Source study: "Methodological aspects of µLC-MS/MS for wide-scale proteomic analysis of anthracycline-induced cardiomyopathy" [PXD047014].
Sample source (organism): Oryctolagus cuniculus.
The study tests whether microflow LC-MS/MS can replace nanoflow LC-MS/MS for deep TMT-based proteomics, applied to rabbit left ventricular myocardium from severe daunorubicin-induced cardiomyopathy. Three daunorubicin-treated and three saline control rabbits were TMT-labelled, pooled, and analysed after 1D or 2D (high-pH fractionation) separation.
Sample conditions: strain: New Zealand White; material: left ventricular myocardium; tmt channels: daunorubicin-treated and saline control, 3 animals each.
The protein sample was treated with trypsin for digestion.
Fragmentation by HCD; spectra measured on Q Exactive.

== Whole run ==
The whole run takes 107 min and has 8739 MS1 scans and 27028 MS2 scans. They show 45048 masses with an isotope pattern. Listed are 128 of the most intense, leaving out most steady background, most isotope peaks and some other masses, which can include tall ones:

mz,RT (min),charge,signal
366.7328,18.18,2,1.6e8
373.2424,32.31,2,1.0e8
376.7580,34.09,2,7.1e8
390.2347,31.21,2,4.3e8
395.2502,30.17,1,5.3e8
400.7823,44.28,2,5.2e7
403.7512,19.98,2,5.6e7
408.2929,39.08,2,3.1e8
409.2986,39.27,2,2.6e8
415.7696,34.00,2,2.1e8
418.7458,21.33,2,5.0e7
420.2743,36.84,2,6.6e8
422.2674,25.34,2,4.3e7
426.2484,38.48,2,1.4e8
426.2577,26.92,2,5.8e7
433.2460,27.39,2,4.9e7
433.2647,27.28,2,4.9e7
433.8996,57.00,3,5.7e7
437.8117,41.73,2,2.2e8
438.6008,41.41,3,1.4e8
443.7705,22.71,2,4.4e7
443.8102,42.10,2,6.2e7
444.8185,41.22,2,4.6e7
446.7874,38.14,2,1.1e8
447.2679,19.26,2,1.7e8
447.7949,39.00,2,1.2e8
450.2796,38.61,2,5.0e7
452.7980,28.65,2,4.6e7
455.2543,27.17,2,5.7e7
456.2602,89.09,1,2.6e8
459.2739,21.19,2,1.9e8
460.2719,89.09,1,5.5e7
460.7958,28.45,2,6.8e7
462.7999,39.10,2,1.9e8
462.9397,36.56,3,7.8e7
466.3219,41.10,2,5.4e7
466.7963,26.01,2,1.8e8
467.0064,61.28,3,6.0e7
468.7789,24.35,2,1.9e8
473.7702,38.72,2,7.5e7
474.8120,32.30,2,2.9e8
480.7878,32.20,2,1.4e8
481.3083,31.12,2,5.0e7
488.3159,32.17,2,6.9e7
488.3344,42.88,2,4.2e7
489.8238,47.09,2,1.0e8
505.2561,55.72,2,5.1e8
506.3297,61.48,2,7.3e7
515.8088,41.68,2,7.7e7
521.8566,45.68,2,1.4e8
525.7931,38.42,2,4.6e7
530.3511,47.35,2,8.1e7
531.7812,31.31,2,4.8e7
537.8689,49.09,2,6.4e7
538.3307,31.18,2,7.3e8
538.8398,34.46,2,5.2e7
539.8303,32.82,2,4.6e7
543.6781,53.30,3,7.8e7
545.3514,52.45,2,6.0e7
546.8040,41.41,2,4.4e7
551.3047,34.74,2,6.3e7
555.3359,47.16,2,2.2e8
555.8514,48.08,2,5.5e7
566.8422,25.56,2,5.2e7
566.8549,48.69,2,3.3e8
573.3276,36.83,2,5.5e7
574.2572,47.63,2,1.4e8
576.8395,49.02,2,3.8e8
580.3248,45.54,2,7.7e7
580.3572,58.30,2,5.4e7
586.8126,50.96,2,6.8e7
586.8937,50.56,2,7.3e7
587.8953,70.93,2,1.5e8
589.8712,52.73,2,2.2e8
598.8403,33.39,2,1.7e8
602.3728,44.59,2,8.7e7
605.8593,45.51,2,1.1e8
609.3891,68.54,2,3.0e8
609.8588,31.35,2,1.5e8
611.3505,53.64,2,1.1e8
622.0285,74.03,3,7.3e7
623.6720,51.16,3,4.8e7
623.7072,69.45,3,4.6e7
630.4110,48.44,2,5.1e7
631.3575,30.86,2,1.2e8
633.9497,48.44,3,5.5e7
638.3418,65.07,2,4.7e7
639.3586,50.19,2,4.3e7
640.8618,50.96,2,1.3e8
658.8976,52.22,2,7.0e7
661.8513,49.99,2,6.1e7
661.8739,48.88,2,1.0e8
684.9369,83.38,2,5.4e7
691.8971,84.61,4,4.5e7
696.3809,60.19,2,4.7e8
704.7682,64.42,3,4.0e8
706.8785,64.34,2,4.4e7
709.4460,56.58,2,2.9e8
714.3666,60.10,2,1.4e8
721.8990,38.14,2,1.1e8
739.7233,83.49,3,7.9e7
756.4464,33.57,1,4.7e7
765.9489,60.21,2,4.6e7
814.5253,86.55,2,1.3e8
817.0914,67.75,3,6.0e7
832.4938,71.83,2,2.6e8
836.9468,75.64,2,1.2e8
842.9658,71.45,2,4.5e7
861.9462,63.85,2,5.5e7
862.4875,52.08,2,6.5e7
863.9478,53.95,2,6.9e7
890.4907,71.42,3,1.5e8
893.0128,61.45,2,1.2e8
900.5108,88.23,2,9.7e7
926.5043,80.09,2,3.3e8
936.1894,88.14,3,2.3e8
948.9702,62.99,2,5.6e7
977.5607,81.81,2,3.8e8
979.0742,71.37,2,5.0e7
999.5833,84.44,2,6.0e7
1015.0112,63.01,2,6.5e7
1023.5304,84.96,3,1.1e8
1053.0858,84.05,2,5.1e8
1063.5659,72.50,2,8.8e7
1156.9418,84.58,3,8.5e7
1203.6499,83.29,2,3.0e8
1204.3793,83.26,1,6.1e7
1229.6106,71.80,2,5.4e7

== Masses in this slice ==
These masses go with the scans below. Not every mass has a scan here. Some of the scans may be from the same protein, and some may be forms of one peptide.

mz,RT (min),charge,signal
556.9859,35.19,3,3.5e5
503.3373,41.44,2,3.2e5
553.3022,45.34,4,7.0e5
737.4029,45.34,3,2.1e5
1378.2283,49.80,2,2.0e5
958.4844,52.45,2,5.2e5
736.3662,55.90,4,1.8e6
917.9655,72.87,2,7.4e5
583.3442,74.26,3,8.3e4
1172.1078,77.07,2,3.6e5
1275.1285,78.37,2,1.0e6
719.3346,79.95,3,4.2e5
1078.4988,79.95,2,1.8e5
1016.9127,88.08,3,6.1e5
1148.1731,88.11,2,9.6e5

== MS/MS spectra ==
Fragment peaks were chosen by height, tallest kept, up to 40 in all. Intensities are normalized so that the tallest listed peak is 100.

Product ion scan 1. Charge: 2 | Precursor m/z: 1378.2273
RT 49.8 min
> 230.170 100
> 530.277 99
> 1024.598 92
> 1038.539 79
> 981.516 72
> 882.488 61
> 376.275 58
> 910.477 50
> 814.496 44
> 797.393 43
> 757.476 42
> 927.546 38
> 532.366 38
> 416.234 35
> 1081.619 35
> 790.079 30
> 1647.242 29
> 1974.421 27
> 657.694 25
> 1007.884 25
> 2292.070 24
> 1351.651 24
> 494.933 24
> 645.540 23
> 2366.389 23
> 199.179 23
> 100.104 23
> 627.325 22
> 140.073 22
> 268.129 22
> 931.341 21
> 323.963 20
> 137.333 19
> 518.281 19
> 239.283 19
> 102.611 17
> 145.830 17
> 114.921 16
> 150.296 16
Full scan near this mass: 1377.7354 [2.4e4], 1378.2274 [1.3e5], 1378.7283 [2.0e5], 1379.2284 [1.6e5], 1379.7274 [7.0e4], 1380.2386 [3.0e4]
Suggested sequence: (tmt)-GEGGPP(ox)GIAGPP(ox)GGSGPAGPP(ox)GPQGVK(tmt)
Certainty: 65%
Alternative assignments: other, probability 35%
Source protein: Collagen type III alpha 1 chain (COL3A1, G1T8J0), if the peptide is right
Matched peaks: tag ion (230.170), b4 (530.277), y8 (1024.598), b10 (1038.539), b9 (981.516), a8 (882.488), y1 (376.275), b8 (910.477), y6 (814.496), b7 (797.393), y5 (757.476), y7 (927.546), y3 (532.366), b2 (416.234), y9 (1081.619), b5 (627.325), internal-GPP(ox) (268.129)

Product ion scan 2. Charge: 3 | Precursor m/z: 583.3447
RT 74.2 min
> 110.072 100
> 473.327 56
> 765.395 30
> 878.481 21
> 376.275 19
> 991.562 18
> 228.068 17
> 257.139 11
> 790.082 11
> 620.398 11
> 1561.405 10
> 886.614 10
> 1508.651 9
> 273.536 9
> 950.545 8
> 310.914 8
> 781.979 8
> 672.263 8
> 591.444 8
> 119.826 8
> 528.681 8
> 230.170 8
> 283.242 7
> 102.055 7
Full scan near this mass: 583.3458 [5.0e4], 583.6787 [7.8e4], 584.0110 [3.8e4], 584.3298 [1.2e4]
Suggested sequence: (tmt)-TAAYELLHFPK(tmt)
Certainty: 99%
Source protein: Type 2 lactosamine alpha-2,3-sialyltransferase (ST3GAL6, A0A5F9CK55)
Matched peaks: immonium H (110.072), y2 (473.327), b5 (765.395), b6 (878.481), y1 (376.275), b7 (991.562), y3 (620.398), tag ion (230.170), immonium E (102.055)

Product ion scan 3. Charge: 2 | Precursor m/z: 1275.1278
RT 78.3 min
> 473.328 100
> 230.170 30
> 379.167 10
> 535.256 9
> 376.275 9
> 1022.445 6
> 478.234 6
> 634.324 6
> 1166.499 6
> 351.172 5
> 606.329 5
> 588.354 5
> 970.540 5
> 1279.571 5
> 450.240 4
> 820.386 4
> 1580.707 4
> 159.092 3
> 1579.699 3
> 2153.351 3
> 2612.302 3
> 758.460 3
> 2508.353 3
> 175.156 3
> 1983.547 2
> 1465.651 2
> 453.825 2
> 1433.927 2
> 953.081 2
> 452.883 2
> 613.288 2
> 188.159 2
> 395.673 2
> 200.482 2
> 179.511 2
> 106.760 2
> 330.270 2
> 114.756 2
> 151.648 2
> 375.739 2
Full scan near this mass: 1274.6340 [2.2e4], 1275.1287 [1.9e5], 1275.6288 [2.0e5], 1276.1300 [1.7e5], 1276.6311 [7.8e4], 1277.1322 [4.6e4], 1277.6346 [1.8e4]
Suggested sequence: (tmt)-C(mmts)VGVGESDGSIWNPDGIDPK(tmt)
Certainty: 99%
Source protein: Glutamate dehydrogenase 1, mitochondrial (GLUD1, A0A5F9D173)
Matched peaks: y2 (473.328), tag ion (230.170), b1 (379.167), b3 (535.256), y1 (376.275), b8 (1022.445), b2 (478.234), b4 (634.324), b10 (1166.499), a1 (351.172), a4 (606.329), y3 (588.354), y7 (970.540), a2 (450.240), b6 (820.386), b13 13C (1580.707), immonium W (159.092), b13 (1579.699), y5 (758.460), b12 (1465.651)

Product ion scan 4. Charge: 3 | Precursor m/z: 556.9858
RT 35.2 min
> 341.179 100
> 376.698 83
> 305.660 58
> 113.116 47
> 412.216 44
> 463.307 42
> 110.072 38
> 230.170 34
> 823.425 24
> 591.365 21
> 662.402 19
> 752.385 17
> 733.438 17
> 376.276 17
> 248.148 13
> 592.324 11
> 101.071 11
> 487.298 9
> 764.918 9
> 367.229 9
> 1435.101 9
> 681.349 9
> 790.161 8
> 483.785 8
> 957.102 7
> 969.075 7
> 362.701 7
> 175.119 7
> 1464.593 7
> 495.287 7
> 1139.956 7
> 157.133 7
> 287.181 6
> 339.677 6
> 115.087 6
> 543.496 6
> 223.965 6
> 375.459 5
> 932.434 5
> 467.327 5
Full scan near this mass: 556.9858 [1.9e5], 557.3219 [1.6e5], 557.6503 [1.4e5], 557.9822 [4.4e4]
Suggested sequence: (tmt)-QHDAAALAAQSK(tmt)
Certainty: 95%
Source protein: a variant or close relative of Actin binding LIM protein 1 (ABLIM1, G1U0Q0)
Matched peaks: b4^2+ (341.179), b5^2+ (376.698), b3^2+ (305.660), b6^2+ (412.216), y2 (463.307), immonium H (110.072), tag ion (230.170), b6 (823.425), y3 (591.365), y4 (662.402), b5 (752.385), y5 (733.438), y1 (376.276), b2^2+ (248.148), immonium Q (101.071), b4 (681.349), b2 (495.287), y3-H2O^2+ (287.181)

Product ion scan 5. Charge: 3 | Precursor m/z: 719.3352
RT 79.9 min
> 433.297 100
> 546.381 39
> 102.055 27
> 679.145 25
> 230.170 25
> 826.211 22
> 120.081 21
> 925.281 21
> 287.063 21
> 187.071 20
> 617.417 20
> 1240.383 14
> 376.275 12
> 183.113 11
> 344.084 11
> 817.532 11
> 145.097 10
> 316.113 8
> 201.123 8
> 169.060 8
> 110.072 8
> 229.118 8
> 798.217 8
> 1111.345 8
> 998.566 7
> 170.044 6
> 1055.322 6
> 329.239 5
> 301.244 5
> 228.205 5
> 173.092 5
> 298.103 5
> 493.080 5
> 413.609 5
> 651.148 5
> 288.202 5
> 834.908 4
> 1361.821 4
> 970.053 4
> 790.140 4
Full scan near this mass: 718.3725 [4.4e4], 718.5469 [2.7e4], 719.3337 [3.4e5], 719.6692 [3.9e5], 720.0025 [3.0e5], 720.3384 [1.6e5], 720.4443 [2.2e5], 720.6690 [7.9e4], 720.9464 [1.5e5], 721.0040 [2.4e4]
Suggested sequence: C(mmts)HGC(mmts)GEFVEGEVVTALGK(tmt)
Certainty: 99%
Source protein: Actin binding LIM protein 1 (ABLIM1, G1U0Q0)
Matched peaks: y2 (433.297), y3 (546.381), immonium E (102.055), b6 (679.145), tag ion (230.170), b7 (826.211), immonium F (120.081), b8 (925.281), b2 (287.063), internal-GE (187.071), y4 (617.417), b11 (1240.383), y1 (376.275), internal-VT-H2O (183.113), b3 (344.084), y6 (817.532), internal-TA-CO (145.097), internal-EGE (316.113), internal-VT (201.123), internal-GE-H2O (169.060), immonium H (110.072), internal-VE (229.118), a7 (798.217), b10 (1111.345), internal-TA (173.092), internal-EGE-H2O (298.103), b4 (493.080), b7^2+ (413.609), a6 (651.148)

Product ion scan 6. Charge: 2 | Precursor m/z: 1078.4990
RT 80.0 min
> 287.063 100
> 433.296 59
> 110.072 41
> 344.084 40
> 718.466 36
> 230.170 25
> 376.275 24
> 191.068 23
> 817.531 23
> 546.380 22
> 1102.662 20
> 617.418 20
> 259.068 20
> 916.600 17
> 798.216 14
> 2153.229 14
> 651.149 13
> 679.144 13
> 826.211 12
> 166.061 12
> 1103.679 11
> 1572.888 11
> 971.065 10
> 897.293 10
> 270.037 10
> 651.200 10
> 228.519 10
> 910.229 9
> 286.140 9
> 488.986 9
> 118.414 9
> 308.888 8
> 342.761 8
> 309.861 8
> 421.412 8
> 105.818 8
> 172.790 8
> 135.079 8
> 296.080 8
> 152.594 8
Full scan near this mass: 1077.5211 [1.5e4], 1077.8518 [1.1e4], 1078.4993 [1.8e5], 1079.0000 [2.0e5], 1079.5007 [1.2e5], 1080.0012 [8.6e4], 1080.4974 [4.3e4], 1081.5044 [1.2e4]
Same neutral mass as scan 5, at another charge and at about the same time. The peaks in common include scan 5's b3, b6, b7, y1, y2, y3, y4 and y6.
Suggested sequence: C(mmts)HGC(mmts)GEFVEGEVVTALGK(tmt)
Certainty: 99%
Source protein: Actin binding LIM protein 1 (ABLIM1, G1U0Q0)
Matched peaks: b2 (287.063), y2 (433.296), immonium H (110.072), b3 (344.084), y5 (718.466), tag ion (230.170), y1 (376.275), y6 (817.531), y3 (546.380), y9 (1102.662), y4 (617.418), a2 (259.068), y7 (916.600), a7 (798.216), a6 (651.149), b6 (679.144), b7 (826.211), internal-VEG (286.140)

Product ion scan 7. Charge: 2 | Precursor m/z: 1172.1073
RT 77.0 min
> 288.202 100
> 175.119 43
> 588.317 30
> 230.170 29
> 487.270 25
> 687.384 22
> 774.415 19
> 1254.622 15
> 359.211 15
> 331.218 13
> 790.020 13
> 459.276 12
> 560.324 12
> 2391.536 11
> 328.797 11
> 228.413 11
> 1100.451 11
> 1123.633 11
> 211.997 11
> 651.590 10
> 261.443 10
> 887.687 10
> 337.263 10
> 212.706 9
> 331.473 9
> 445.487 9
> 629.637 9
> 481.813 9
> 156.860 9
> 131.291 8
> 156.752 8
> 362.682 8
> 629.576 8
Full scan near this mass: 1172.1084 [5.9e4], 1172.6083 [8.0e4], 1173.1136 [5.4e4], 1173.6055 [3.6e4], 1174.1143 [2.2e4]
Suggested sequence: (tmt)-EQTVSVSETFQINTFDLR
Certainty: 90%
Source protein: Lysosome-associated membrane glycoprotein 2 (LAMP2, A0A5F9CYH5)
Matched peaks: y2 (288.202), y1 (175.119), b3 (588.317), tag ion (230.170), b2 (487.270), b4 (687.384), b5 (774.415), b1 (359.211), a1 (331.218), a2 (459.276), a3 (560.324)

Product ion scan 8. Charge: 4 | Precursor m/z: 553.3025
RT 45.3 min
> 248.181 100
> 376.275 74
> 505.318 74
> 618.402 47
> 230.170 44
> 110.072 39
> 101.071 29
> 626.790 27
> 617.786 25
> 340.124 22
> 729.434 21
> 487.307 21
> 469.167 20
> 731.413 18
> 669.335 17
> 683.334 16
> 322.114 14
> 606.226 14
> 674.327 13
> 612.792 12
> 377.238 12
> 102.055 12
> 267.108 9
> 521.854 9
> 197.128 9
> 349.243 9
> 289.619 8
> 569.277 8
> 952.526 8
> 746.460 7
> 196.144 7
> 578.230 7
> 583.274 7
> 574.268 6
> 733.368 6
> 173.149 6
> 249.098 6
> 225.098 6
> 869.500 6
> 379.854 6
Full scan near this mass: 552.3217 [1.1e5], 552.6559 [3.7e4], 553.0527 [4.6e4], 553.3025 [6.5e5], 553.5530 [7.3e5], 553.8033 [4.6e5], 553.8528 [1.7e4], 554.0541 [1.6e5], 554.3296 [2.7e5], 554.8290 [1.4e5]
Suggested sequence: (tmt)-DSHEHVSGSSIVQLEK(tmt)
Certainty: 99%
Source protein: C1q domain-containing protein (LOC100353258, G1U575)
Matched peaks: y1 (376.275), y2 (505.318), y3 (618.402), tag ion (230.170), immonium H (110.072), immonium Q (101.071), b10^2+ (626.790), b10-H2O^2+ (617.786), y4-NH3 (729.434), y2-H2O (487.307), b11^2+ (683.334), b11-H2O^2+ (674.327), immonium E (102.055), internal-HE (267.108), y4 (746.460), b9^2+ (583.274), b9-H2O^2+ (574.268), internal-HE-H2O (249.098), internal-SH (225.098)

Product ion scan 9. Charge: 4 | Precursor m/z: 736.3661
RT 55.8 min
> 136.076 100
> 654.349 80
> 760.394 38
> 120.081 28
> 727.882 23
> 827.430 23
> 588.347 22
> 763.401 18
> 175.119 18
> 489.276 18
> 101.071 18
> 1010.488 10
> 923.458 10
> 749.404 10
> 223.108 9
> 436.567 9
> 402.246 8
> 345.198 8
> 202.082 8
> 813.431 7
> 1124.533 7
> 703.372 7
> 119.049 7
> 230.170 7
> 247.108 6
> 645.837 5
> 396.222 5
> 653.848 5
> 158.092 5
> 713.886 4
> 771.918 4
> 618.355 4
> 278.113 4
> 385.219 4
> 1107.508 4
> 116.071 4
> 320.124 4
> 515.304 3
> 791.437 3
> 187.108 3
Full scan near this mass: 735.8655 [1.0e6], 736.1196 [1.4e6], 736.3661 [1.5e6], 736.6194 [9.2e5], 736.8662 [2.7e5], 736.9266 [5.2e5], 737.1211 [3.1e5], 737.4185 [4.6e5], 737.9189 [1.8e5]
Suggested sequence: (tmt)-N(deam)GLHRPVSTDFAQYNSYGDVSGGIR selected as M+2
Certainty: 90%
Source protein: Actin binding LIM protein 1 (ABLIM1, G1U0Q0)
Matched peaks: immonium Y (136.076), b10^2+ (654.349), y8 (760.394), immonium F (120.081), b11^2+ (727.882), b13^2+ (827.430), y6 (588.347), b12^2+ (763.401), y1 (175.119), y5 (489.276), immonium Q (101.071), y10 (1010.488), y9 (923.458), b10^3+ (436.567), y4 (402.246), b1 (345.198), internal-NS (202.082), y11 (1124.533), y7 (703.372), tag ion (230.170), b10-NH3^2+ (645.837), b5-NH3^2+ (396.222), y1-NH3 (158.092), internal-YN (278.113), y4-NH3 (385.219), y11-NH3 (1107.508), b3 (515.304), b5-NH3 (791.437), internal-VS (187.108)

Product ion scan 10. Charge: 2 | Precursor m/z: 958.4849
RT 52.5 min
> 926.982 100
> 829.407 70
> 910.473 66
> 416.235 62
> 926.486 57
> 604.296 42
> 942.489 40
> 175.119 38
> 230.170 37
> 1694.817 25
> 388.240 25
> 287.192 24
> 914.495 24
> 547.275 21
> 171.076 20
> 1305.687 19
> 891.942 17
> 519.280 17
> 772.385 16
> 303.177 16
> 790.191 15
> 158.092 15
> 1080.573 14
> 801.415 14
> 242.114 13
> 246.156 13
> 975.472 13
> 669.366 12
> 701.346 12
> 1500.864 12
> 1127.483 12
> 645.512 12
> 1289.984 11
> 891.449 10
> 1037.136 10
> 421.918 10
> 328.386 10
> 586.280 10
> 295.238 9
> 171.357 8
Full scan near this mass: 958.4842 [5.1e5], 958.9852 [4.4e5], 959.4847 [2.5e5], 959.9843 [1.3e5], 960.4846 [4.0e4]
Suggested sequence: (tmt)-GEMGPAGIP(ox)GAP(ox)GLM(ox)GAR
Certainty: 70%
Alternative assignments: other, probability 30%
Source protein: Collagen type III alpha 1 chain (COL3A1, G1T8J0), if the peptide is right
Matched peaks: precursor-CH4SO^2+ 13C (926.982), b7 (829.407), y10-CH4SO (910.473), b2 (416.235), precursor-CH4SO^2+ (926.486), b4 (604.296), b8 (942.489), y1 (175.119), tag ion (230.170), a2 (388.240), b1 (287.192), a8 (914.495), b3 (547.275), internal-P(ox)G (171.076), y15-CH4SO (1305.687), a3 (519.280), b6 (772.385), y3 (303.177), y1-NH3 (158.092), y12-CH4SO (1080.573), a7 (801.415), internal-P(ox)GA (242.114), y2 (246.156), y7-CH4SO (669.366), b5 (701.346), b4-H2O (586.280)

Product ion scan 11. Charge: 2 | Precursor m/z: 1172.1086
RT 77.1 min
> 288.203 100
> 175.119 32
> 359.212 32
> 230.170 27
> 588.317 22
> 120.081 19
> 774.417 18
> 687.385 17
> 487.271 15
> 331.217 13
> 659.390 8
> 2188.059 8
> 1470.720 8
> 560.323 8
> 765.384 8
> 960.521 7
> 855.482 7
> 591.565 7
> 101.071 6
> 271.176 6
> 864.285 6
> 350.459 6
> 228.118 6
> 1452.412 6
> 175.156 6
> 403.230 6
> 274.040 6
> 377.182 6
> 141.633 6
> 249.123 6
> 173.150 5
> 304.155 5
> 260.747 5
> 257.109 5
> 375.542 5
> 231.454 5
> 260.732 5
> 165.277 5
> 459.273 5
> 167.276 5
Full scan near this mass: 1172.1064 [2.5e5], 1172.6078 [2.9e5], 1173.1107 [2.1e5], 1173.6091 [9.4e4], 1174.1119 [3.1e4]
Same precursor as scan 7 and at about the same time. The peaks in common include scan 7's b1, b2, b3, b4, b5, y1 and y2.
Suggested sequence: (tmt)-EQTVSVSETFQINTFDLR
Certainty: 99%
Source protein: Lysosome-associated membrane glycoprotein 2 (LAMP2, A0A5F9CYH5)
Matched peaks: y2 (288.203), y1 (175.119), b1 (359.212), tag ion (230.170), b3 (588.317), immonium F (120.081), b5 (774.417), b4 (687.385), b2 (487.271), a1 (331.217), a4 (659.390), y12 (1470.720), a3 (560.323), y6 (765.384), b7 (960.521), b6-H2O (855.482), immonium Q (101.071), y2-NH3 (271.176), y3 (403.230), internal-TFQ (377.182), internal-TF (249.123), a2 (459.273)

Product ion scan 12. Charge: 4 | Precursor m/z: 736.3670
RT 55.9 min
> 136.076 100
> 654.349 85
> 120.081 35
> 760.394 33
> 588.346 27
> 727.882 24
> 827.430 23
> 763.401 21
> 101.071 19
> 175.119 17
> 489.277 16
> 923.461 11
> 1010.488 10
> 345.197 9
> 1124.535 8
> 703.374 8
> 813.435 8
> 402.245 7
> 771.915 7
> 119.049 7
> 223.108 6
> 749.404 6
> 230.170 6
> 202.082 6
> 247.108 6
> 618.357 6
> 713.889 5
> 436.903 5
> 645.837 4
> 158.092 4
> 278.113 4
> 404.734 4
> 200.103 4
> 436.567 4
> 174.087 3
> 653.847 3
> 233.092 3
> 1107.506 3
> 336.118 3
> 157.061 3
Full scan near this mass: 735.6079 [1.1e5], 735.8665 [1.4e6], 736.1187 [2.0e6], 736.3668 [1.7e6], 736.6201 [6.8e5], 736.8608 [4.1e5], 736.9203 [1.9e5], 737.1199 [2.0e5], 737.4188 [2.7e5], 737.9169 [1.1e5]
Suggested sequence: (tmt)-N(deam)GLHRPVSTDFAQYNSYGDVSGGIR selected as M+2
Certainty: 90%
Source protein: Actin binding LIM protein 1 (ABLIM1, G1U0Q0)
Matched peaks: immonium Y (136.076), b10^2+ (654.349), immonium F (120.081), y8 (760.394), y6 (588.346), b11^2+ (727.882), b13^2+ (827.430), b12^2+ (763.401), immonium Q (101.071), y1 (175.119), y5 (489.277), y9 (923.461), y10 (1010.488), b1 (345.197), y11 (1124.535), y7 (703.374), y4 (402.245), tag ion (230.170), internal-NS (202.082), b10^3+ 13C (436.903), b10-NH3^2+ (645.837), y1-NH3 (158.092), internal-YN (278.113), b5^2+ (404.734), internal-AQ (200.103), b10^3+ (436.567), internal-NS-CO (174.087), y11-NH3 (1107.506), internal-YGD (336.118)

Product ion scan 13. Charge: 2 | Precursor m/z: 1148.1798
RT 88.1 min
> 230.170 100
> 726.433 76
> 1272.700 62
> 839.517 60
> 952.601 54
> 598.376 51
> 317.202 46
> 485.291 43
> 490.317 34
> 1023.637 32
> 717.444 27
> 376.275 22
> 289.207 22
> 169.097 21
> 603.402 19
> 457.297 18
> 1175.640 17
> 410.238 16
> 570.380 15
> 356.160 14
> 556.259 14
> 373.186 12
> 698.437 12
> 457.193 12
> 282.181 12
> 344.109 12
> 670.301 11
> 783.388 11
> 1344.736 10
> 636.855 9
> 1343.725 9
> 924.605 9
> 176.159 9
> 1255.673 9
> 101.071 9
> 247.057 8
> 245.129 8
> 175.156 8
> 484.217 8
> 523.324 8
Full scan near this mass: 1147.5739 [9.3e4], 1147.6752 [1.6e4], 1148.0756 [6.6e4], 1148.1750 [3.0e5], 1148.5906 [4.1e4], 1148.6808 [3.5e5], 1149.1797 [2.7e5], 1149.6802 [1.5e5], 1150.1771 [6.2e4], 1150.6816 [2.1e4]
Suggested sequence: (tmt)-SPALQLLAPPC(mmts)LVNLNK(tmt)
Certainty: 90%
Source protein: a variant or close relative of Actin binding LIM protein 1 (ABLIM1, G1U0Q0)
Matched peaks: tag ion (230.170), b5 (726.433), y9 (1272.700), b6 (839.517), b7 (952.601), b4 (598.376), b1 (317.202), b3 (485.291), y2 (490.317), b8 (1023.637), y4 (717.444), y1 (376.275), a1 (289.207), internal-PA (169.097), y3 (603.402), a3 (457.297), y8 (1175.640), internal-PALQ (410.238), a4 (570.380), internal-PPC(mmts)LV (556.259), a5 (698.437), internal-PPC(mmts)L (457.193), internal-PAL (282.181), internal-PPC(mmts) (344.109), internal-PPC(mmts)LVN (670.301), y10 13C (1344.736), y9^2+ (636.855), y10 (1343.725), a7 (924.605), y9-NH3 (1255.673), immonium Q (101.071), internal-PC(mmts) (247.057), internal-PALQL (523.324)

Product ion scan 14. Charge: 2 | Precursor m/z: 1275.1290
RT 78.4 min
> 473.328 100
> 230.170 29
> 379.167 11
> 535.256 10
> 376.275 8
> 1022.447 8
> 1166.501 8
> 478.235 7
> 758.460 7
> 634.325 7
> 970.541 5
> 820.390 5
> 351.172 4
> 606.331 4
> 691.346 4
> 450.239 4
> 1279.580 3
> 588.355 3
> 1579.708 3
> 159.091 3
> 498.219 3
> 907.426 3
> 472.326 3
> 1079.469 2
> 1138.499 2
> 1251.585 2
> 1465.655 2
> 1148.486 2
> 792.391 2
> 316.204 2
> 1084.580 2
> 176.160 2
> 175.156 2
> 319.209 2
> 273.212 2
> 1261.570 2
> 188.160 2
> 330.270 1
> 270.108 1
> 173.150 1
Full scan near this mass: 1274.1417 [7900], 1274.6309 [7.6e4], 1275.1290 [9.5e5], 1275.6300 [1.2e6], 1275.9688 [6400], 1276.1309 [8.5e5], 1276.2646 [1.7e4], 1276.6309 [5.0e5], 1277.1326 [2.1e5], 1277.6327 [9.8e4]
The same precursor as scan 3 and at about the same time. The peaks in common include scan 3's b10, b12, b13, y1, y2, y3, y5 and y7.
Suggested sequence: (tmt)-C(mmts)VGVGESDGSIWNPDGIDPK(tmt)
Certainty: 99%
Source protein: Glutamate dehydrogenase 1, mitochondrial (GLUD1, A0A5F9D173)
Matched peaks: y2 (473.328), tag ion (230.170), b1 (379.167), b3 (535.256), y1 (376.275), b8 (1022.447), b10 (1166.501), b2 (478.235), y5 (758.460), b4 (634.325), y7 (970.541), b6 (820.390), a1 (351.172), a4 (606.331), b5 (691.346), a2 (450.239), b11 (1279.580), y3 (588.355), b13 (1579.708), immonium W (159.091), internal-PDGID (498.219), b7 (907.426), b9 (1079.469), a10 (1138.499), a11 (1251.585), b12 (1465.655), b10-H2O (1148.486), a6 (792.391), y8 (1084.580), b11-H2O (1261.570), internal-PDG (270.108)

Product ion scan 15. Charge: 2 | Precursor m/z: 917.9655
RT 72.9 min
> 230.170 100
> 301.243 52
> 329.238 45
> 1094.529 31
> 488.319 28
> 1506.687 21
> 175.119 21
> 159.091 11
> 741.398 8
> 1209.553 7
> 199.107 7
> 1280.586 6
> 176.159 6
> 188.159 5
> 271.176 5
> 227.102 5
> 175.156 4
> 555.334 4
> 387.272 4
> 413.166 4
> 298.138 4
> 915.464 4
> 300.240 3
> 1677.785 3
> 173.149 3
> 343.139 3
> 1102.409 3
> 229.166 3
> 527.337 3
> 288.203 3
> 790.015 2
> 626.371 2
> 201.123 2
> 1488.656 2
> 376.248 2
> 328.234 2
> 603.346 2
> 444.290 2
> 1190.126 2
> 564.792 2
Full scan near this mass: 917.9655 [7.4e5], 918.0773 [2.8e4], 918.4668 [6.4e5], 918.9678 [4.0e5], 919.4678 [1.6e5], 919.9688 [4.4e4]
Suggested sequence: (tmt)-VPEAN(deam)SSWMDTVIR
Certainty: 99%
Source protein: Acetyltransferase component of pyruvate dehydrogenase complex (DLAT, G1T9S4)
Matched peaks: tag ion (230.170), a1 (301.243), b1 (329.238), y9 (1094.529), y4 (488.319), y13 (1506.687), y1 (175.119), immonium W (159.091), b5 (741.398), y10 (1209.553), internal-PE-CO (199.107), y11 (1280.586), y2-NH3 (271.176), internal-PE (227.102), b3 (555.334), y3 (387.272), internal-PEAN(deam) (413.166), internal-PEA (298.138), b7 (915.464), a3 (527.337), y2 (288.203), b4 (626.371), internal-TV (201.123), y5 (603.346)

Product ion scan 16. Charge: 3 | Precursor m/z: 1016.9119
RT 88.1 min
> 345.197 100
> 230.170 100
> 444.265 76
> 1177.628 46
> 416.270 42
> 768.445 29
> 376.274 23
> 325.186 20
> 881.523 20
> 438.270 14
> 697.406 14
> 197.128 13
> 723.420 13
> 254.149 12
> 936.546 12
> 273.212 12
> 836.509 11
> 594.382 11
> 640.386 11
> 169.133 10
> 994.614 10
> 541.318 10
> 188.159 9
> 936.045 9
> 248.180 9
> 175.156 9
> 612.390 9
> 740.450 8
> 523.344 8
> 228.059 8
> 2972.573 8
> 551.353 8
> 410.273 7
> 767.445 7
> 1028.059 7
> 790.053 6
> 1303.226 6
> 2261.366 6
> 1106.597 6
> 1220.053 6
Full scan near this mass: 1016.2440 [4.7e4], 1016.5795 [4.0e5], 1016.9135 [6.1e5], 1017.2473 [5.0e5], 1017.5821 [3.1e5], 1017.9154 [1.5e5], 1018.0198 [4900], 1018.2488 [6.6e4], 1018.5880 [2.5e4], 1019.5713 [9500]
Suggested sequence: (tmt)-DVPVGAIIC(mmts)ITVGK(tmt)PEDIEAFK(tmt) selected as M+1
Certainty: 99%
Source protein: Acetyltransferase component of pyruvate dehydrogenase complex (DLAT, G1T9S4)
Matched peaks: b1 (345.197), tag ion (230.170), b2 (444.265), y8 (1177.628), a2 (416.270), b6 (768.445), y1 (376.274), internal-PVGA (325.186), b7 (881.523), internal-PVGAI (438.270), b5 (697.406), internal-VP (197.128), y4 (723.420), internal-PVG (254.149), b14^2+ 13C (936.546), y5 (836.509), y3 (594.382), b4 (640.386), internal-VP-CO (169.133), b8 (994.614), b3 (541.318), b14^2+ (936.045), a4 (612.390), a6 (740.450), y2 (523.344), internal-PVGAII (551.353), b17^2+ (1106.597)

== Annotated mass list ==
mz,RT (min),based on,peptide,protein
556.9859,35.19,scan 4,(tmt)-QHDAAALAAQSK(tmt),a variant or close relative of ABLIM1
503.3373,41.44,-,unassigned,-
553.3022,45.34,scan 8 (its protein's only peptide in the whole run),(tmt)-DSHEHVSGSSIVQLEK(tmt),C1q domain-containing protein (G1U575) (rests on one peptide)
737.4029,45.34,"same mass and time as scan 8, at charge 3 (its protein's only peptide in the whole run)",(tmt)-DSHEHVSGSSIVQLEK(tmt),C1q domain-containing protein (G1U575) (rests on one peptide)
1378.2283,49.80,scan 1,(tmt)-GEGGPP(ox)GIAGPP(ox)GGSGPAGPP(ox)GPQGVK(tmt) (uncertain),"COL3A1, if the peptide is right"
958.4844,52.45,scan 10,(tmt)-GEMGPAGIP(ox)GAP(ox)GLM(ox)GAR (uncertain),"COL3A1, if the peptide is right"
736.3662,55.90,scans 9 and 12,(tmt)-N(deam)GLHRPVSTDFAQYNSYGDVSGGIR selected as M+2,ABLIM1
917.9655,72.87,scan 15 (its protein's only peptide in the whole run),(tmt)-VPEAN(deam)SSWMDTVIR,DLAT (rests on one peptide)
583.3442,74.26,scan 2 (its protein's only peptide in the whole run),(tmt)-TAAYELLHFPK(tmt),ST3GAL6 (rests on one peptide)
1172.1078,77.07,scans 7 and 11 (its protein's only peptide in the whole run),(tmt)-EQTVSVSETFQINTFDLR,LAMP2 (rests on one peptide)
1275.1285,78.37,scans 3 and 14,(tmt)-C(mmts)VGVGESDGSIWNPDGIDPK(tmt),GLUD1
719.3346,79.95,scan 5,C(mmts)HGC(mmts)GEFVEGEVVTALGK(tmt),ABLIM1
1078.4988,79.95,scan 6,C(mmts)HGC(mmts)GEFVEGEVVTALGK(tmt),ABLIM1
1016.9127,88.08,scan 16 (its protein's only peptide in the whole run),(tmt)-DVPVGAIIC(mmts)ITVGK(tmt)PEDIEAFK(tmt) selected as M+1,DLAT (rests on one peptide)
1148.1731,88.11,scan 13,(tmt)-SPALQLLAPPC(mmts)LVNLNK(tmt),a variant or close relative of ABLIM1

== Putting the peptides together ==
- Scans 4, 5, 6, 9, 12 and 13: 4 peptides of Actin binding LIM protein 1 (ABLIM1, G1U0Q0) or of its close relatives.
- Scans 15 and 16: 2 peptides of Acetyltransferase component of pyruvate dehydrogenase complex (DLAT, G1T9S4). These scans cover residues 156-177 and 490-503 of its 646 residues.